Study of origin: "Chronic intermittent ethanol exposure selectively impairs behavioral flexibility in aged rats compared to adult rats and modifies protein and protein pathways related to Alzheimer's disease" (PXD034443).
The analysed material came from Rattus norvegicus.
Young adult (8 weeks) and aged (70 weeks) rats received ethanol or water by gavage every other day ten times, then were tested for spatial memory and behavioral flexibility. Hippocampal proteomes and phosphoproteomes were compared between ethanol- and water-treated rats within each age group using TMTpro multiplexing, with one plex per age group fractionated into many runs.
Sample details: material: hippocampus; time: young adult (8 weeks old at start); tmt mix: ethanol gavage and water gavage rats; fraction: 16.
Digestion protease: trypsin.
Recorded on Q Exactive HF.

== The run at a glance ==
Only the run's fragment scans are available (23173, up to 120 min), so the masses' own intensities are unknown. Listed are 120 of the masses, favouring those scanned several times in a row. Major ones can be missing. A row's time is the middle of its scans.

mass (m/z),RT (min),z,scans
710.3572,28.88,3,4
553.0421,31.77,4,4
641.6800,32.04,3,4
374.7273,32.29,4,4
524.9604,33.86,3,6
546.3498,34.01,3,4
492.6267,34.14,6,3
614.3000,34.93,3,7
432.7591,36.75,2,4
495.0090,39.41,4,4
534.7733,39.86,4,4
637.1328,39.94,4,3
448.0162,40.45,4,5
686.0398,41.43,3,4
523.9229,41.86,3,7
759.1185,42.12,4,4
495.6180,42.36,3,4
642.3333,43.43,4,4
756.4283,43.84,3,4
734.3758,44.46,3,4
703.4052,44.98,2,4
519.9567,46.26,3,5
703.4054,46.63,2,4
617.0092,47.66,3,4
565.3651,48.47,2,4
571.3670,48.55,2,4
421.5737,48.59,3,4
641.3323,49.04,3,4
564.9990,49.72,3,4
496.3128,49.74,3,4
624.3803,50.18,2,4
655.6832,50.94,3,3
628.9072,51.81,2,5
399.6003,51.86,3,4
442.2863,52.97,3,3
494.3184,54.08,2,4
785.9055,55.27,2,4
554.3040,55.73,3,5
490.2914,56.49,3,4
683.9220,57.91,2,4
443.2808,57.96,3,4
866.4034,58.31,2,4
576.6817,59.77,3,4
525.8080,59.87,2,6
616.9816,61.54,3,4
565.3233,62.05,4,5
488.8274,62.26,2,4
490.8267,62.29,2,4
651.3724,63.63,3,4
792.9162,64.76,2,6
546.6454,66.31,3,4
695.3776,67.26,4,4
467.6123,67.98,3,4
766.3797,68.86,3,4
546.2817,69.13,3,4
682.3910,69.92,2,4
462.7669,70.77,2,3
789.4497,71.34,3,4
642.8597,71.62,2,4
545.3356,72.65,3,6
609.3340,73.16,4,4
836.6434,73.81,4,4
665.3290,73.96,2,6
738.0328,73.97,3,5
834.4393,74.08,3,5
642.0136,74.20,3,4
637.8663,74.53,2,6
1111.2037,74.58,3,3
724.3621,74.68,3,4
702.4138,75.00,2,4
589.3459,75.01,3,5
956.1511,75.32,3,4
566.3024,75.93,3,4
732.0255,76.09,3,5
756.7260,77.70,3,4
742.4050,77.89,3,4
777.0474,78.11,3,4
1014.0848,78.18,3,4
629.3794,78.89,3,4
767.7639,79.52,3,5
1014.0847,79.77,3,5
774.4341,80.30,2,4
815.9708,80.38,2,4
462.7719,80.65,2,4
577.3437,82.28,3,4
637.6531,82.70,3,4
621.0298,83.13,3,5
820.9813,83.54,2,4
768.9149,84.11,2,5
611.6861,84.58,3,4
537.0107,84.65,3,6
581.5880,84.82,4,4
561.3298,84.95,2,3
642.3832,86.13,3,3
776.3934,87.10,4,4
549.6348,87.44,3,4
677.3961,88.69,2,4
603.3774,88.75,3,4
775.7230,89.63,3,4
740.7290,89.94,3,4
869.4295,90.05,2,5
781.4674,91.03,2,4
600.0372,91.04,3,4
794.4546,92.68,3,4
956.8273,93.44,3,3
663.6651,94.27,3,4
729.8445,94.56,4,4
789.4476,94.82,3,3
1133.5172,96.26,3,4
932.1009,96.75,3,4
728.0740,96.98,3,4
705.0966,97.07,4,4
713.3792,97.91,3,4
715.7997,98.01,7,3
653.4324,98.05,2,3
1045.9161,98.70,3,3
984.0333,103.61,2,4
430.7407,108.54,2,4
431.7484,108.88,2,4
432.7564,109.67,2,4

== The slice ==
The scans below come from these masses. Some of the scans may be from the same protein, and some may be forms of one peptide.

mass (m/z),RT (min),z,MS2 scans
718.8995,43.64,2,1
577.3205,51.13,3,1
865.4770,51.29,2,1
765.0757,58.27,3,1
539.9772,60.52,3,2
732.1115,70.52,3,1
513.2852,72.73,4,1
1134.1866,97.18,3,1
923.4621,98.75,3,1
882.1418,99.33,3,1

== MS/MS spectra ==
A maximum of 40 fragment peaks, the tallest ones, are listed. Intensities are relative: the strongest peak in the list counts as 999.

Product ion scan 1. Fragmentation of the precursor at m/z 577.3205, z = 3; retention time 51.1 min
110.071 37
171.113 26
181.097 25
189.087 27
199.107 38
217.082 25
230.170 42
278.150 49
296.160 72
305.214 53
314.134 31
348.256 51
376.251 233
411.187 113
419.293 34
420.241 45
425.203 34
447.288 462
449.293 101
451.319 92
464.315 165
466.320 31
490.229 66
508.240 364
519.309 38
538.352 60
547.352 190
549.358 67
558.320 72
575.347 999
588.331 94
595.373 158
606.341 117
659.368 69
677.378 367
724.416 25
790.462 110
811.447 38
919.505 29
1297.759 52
Peptide call: [+304.2071]-DVSALESEGSK[+304.2071], confident
What each peak is: 305.214 whole tag, 420.241 b1, 451.319 y1, 519.309 b2, 538.352 y2, 588.331 b3-H2O, 595.373 y3, 606.341 b3, 659.368 b4-H2O, 677.378 b4, 724.416 y4, 790.462 b5, 811.447 y5, 919.505 b6

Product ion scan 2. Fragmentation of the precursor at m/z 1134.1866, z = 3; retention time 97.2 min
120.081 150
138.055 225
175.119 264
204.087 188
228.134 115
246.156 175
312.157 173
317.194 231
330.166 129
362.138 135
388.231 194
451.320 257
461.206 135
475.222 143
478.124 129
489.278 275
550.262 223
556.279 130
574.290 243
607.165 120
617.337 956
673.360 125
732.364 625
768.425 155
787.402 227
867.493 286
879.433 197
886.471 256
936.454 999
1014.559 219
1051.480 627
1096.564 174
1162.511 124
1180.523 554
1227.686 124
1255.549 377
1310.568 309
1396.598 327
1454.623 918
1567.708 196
Peptide call: [+304.2071]-YPN[+0.9840]FDVEYTPEDLASVPPMTYDPYDR at M+1, possible; or [+304.2071]-YPNFDVEYTPEDLASVPPMTYDPYDR at M+2, unlikely; or [+304.2071]-MGVTTSRPSC[+57.0215]TC[+57.0215]C[+57.0215]SC[+57.0215]FSDC[+57.0215]GARRLLR at M+1, unlikely
What each peak is (first sequence): 120.081 immonium F, 175.119 y1, 550.262 y4

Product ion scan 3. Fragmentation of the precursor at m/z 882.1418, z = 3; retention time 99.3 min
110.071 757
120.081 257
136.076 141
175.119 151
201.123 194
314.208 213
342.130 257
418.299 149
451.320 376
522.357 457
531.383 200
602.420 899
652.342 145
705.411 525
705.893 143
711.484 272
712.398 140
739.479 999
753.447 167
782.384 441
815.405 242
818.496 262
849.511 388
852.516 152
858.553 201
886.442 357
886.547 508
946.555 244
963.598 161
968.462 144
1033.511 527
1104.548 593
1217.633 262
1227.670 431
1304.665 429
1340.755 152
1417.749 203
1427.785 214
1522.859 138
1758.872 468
Peptide call: [+304.2071]-ILAHFPEDLSLAFAYGSAVYR, confident
What each peak is: 110.071 immonium H, 120.081 immonium F, 136.076 immonium Y, 175.119 y1, 201.123 internal LS, 314.208 internal LSL, 342.130 internal PED, 418.299 b1, 531.383 b2, 602.420 b3, 652.342 y6, 711.484 a4, 739.479 b4, 815.405 y7, 858.553 a5, 886.442 y8, 886.547 b5, 1033.511 y9, 1104.548 y10, 1217.633 y11, 1227.670 b8, 1304.665 y12, 1340.755 b9, 1417.749 y13, 1427.785 b10, 1522.859 b11-H2O, 1758.872 y16

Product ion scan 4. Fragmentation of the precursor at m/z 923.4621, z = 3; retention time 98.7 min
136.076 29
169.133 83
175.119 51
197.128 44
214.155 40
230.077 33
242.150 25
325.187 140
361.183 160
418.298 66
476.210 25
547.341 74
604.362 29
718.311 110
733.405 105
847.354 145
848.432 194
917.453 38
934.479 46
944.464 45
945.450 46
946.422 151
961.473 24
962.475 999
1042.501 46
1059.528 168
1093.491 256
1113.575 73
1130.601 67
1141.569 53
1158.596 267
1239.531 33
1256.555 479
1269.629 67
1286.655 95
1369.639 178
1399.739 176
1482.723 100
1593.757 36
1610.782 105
Peptide call: [+304.2071]-LEGEDNPVQLIYFVENQDGER, confident
What each peak is: 136.076 immonium Y, 169.133 internal PV-CO, 175.119 y1, 197.128 internal PV, 214.155 internal QL-CO, 230.077 internal DN, 242.150 internal QL, 325.187 internal PVQ, 361.183 y3, 418.298 b1, 476.210 y4, 547.341 b2, 604.362 b3, 718.311 y6, 733.405 b4, 847.354 y7, 848.432 b5, 917.453 prec-H2O+++, 934.479 a6, 944.464 b6-H2O, 945.450 b6-NH3, 946.422 y8, 962.475 b6, 1042.501 b7-NH3, 1059.528 b7, 1093.491 y9, 1130.601 a8, 1141.569 b8-NH3, 1158.596 b8, 1239.531 y10-NH3, 1256.555 y10, 1269.629 b9-NH3, 1286.655 b9, 1369.639 y11, 1399.739 b10, 1482.723 y12, 1593.757 y13-NH3, 1610.782 y13

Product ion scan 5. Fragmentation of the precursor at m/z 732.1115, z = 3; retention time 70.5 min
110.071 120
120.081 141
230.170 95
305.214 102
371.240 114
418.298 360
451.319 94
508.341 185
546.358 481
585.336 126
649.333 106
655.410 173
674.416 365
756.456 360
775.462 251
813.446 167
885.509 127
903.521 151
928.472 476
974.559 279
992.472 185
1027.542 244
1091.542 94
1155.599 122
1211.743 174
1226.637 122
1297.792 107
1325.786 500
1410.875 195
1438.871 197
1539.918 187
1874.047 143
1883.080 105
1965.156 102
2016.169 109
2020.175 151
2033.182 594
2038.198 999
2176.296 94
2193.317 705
Peptide call: [+304.2071]-LERPAIVQNITFGK[+304.2071], confident
What each peak is: 120.081 immonium F, 305.214 whole tag, 418.298 b1, 451.319 y1, 508.341 y2, 655.410 y3, 756.456 y4, 1211.743 b8, 1297.792 a9, 1325.786 b9, 1410.875 a10, 1438.871 b10, 1539.918 b11
Likely also present: [+304.2071]-LQQTQAQVDEVVDIM[+15.9949]R (3+, m/z 731.72): 546.358 b2, 649.333 y5, 674.416 b3, 775.462 b4, 903.521 b5, 974.559 b6, 992.472 y8, 1091.542 y9

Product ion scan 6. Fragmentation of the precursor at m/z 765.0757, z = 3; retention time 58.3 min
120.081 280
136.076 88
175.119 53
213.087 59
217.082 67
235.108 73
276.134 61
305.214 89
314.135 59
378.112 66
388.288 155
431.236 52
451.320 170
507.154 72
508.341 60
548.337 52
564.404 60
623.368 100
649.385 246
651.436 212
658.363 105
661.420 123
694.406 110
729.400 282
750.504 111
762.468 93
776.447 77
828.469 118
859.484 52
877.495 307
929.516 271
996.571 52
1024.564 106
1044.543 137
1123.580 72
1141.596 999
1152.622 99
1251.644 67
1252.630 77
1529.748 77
Peptide call: TDK[+304.2071]LDFQPDTVANIQQR, confident
What each peak is: 120.081 immonium F, 175.119 y1, 213.087 internal PD, 217.082 b2, 276.134 internal FQ, 305.214 whole tag, 314.135 internal PDT, 431.236 y3, 548.337 internal DK[+304.2071], 649.385 b3, 658.363 y5, 661.420 internal DK[+304.2071]L, 729.400 y6, 762.468 b4, 776.447 internal DK[+304.2071]LD, 828.469 y7, 859.484 b5-H2O, 877.495 b5, 929.516 y8, 996.571 a6, 1024.564 b6, 1044.543 y9, 1123.580 y10-H2O, 1141.596 y10, 1152.622 b7, 1251.644 y11-H2O, 1252.630 y11-NH3

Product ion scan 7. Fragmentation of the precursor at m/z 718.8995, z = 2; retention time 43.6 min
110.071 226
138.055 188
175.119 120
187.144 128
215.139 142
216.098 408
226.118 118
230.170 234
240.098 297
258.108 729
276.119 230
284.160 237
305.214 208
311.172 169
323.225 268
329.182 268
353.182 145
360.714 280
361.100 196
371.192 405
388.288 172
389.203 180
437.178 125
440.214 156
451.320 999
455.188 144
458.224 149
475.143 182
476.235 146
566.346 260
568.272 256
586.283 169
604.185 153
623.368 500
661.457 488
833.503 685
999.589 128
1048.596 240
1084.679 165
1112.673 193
Peptide call: SSTLSQLPGDK[+304.2071], confident
What each peak is: 187.144 internal TL-CO, 215.139 internal TL, 216.098 internal SQ, 258.108 b3-H2O, 276.119 b3, 305.214 whole tag, 311.172 internal LSQ-H2O, 329.182 internal LSQ, 371.192 b4-H2O, 389.203 b4, 451.320 y1, 458.224 b5-H2O, 476.235 b5, 566.346 y2, 586.283 b6-H2O, 623.368 y3, 833.503 y5, 1048.596 y7

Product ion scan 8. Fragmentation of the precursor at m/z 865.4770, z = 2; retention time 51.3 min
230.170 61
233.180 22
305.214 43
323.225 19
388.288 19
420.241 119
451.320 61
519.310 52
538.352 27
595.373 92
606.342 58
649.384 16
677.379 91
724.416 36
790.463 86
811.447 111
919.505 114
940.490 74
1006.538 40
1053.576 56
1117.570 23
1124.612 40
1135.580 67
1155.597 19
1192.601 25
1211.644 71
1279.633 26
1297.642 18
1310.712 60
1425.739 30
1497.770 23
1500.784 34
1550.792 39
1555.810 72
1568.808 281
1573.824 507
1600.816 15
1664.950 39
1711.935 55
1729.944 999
Same neutral mass as scan 1, in a different charge state and at about the same time. Shared peaks include that scan's b4, b5, b6, y1, y2, y3, y4 and y5.
Peptide call: [+304.2071]-DVSALESEGSK[+304.2071], confident
What each peak is: 305.214 whole tag, 420.241 b1, 451.320 y1, 519.310 b2, 538.352 y2, 595.373 y3, 606.342 b3, 649.384 a4, 677.379 b4, 724.416 y4, 790.463 b5, 811.447 y5, 919.505 b6, 940.490 y6, 1006.538 b7, 1053.576 y7, 1117.570 b8-H2O, 1124.612 y8, 1135.580 b8, 1192.601 b9, 1211.644 y9, 1279.633 b10, 1310.712 y10, 1729.944 prec

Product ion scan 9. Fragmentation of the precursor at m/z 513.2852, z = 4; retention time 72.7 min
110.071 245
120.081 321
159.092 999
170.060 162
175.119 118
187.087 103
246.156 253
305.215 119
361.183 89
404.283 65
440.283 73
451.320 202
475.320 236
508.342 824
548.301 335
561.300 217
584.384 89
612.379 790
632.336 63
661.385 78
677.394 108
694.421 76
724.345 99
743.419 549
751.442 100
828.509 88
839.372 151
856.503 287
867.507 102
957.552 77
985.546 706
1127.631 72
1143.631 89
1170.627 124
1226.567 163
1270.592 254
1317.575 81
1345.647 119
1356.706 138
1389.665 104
Peptide call: [+304.2071]-VAHMIEWQGWGK[+304.2071], confident
What each peak is: 110.071 immonium H, 159.092 immonium W, 305.215 whole tag, 404.283 b1, 451.320 y1, 475.320 b2, 508.342 y2, 584.384 a3, 612.379 b3, 677.394 y3-NH3, 694.421 y3, 743.419 b4, 751.442 y4, 828.509 a5, 856.503 b5, 957.552 a6, 985.546 b6, 1356.706 b9

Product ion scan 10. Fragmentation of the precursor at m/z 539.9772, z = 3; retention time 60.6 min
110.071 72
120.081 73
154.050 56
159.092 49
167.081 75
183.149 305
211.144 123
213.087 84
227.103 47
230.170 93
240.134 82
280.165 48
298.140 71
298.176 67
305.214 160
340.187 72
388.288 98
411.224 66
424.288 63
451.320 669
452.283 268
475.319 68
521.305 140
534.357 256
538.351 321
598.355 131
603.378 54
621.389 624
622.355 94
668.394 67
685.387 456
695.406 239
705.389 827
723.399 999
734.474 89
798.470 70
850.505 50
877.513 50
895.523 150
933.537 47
Peptide call: [+304.2071]-FSPSPLSM[+15.9949]K[+304.2071], confident
What each peak is: 120.081 immonium F, 183.149 internal PL-CO, 211.144 internal PL, 280.165 internal SPL-H2O, 298.176 internal SPL, 305.214 whole tag, 424.288 a1, 451.320 y1, 452.283 b1, 521.305 b2-H2O, 534.357 y2-CH4SO, 598.355 y2, 621.389 y3-CH4SO, 685.387 y3, 695.406 a4, 705.389 b4-H2O, 723.399 b4, 734.474 y4-CH4SO, 798.470 y4, 877.513 y5-H2O, 895.523 y5, 933.537 b6

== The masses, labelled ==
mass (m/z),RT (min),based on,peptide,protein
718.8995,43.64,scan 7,SSTLSQLPGDK[+304.2071],Spag9
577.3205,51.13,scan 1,[+304.2071]-DVSALESEGSK[+304.2071],Spag9
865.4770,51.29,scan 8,[+304.2071]-DVSALESEGSK[+304.2071],Spag9
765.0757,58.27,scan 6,TDK[+304.2071]LDFQPDTVANIQQR,KIAA1549 homolog (D3Z9D0)
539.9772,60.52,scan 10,[+304.2071]-FSPSPLSM[+15.9949]K[+304.2071],Pdk2 (or a close relative)
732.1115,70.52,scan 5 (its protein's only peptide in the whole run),[+304.2071]-LERPAIVQNITFGK[+304.2071],Mkln1 (rests on one peptide)
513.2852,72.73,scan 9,[+304.2071]-VAHMIEWQGWGK[+304.2071],Fam131b
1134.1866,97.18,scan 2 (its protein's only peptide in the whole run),[+304.2071]-YPN[+0.9840]FDVEYTPEDLASVPPMTYDPYDR at M+1 (only a guess),"Virma, if the peptide is right (rests on one peptide)"
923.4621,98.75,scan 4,[+304.2071]-LEGEDNPVQLIYFVENQDGER,KIAA1549 homolog (D3Z9D0)
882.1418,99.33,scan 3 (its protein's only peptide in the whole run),[+304.2071]-ILAHFPEDLSLAFAYGSAVYR,Tamm41 (rests on one peptide)

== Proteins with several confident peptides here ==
- Scans 1, 7 and 8: 2 peptides of C-Jun-amino-terminal kinase-interacting protein 4 (Spag9, A0A0G2K6E8). These scans cover residues 597-607 and 719-729 of its 1352 residues.
- Scans 4 and 6: 2 peptides of KIAA1549 homolog (Kiaa1549, D3Z9D0). These scans cover residues 1216-1236 and 1312-1328 of its 1937 residues.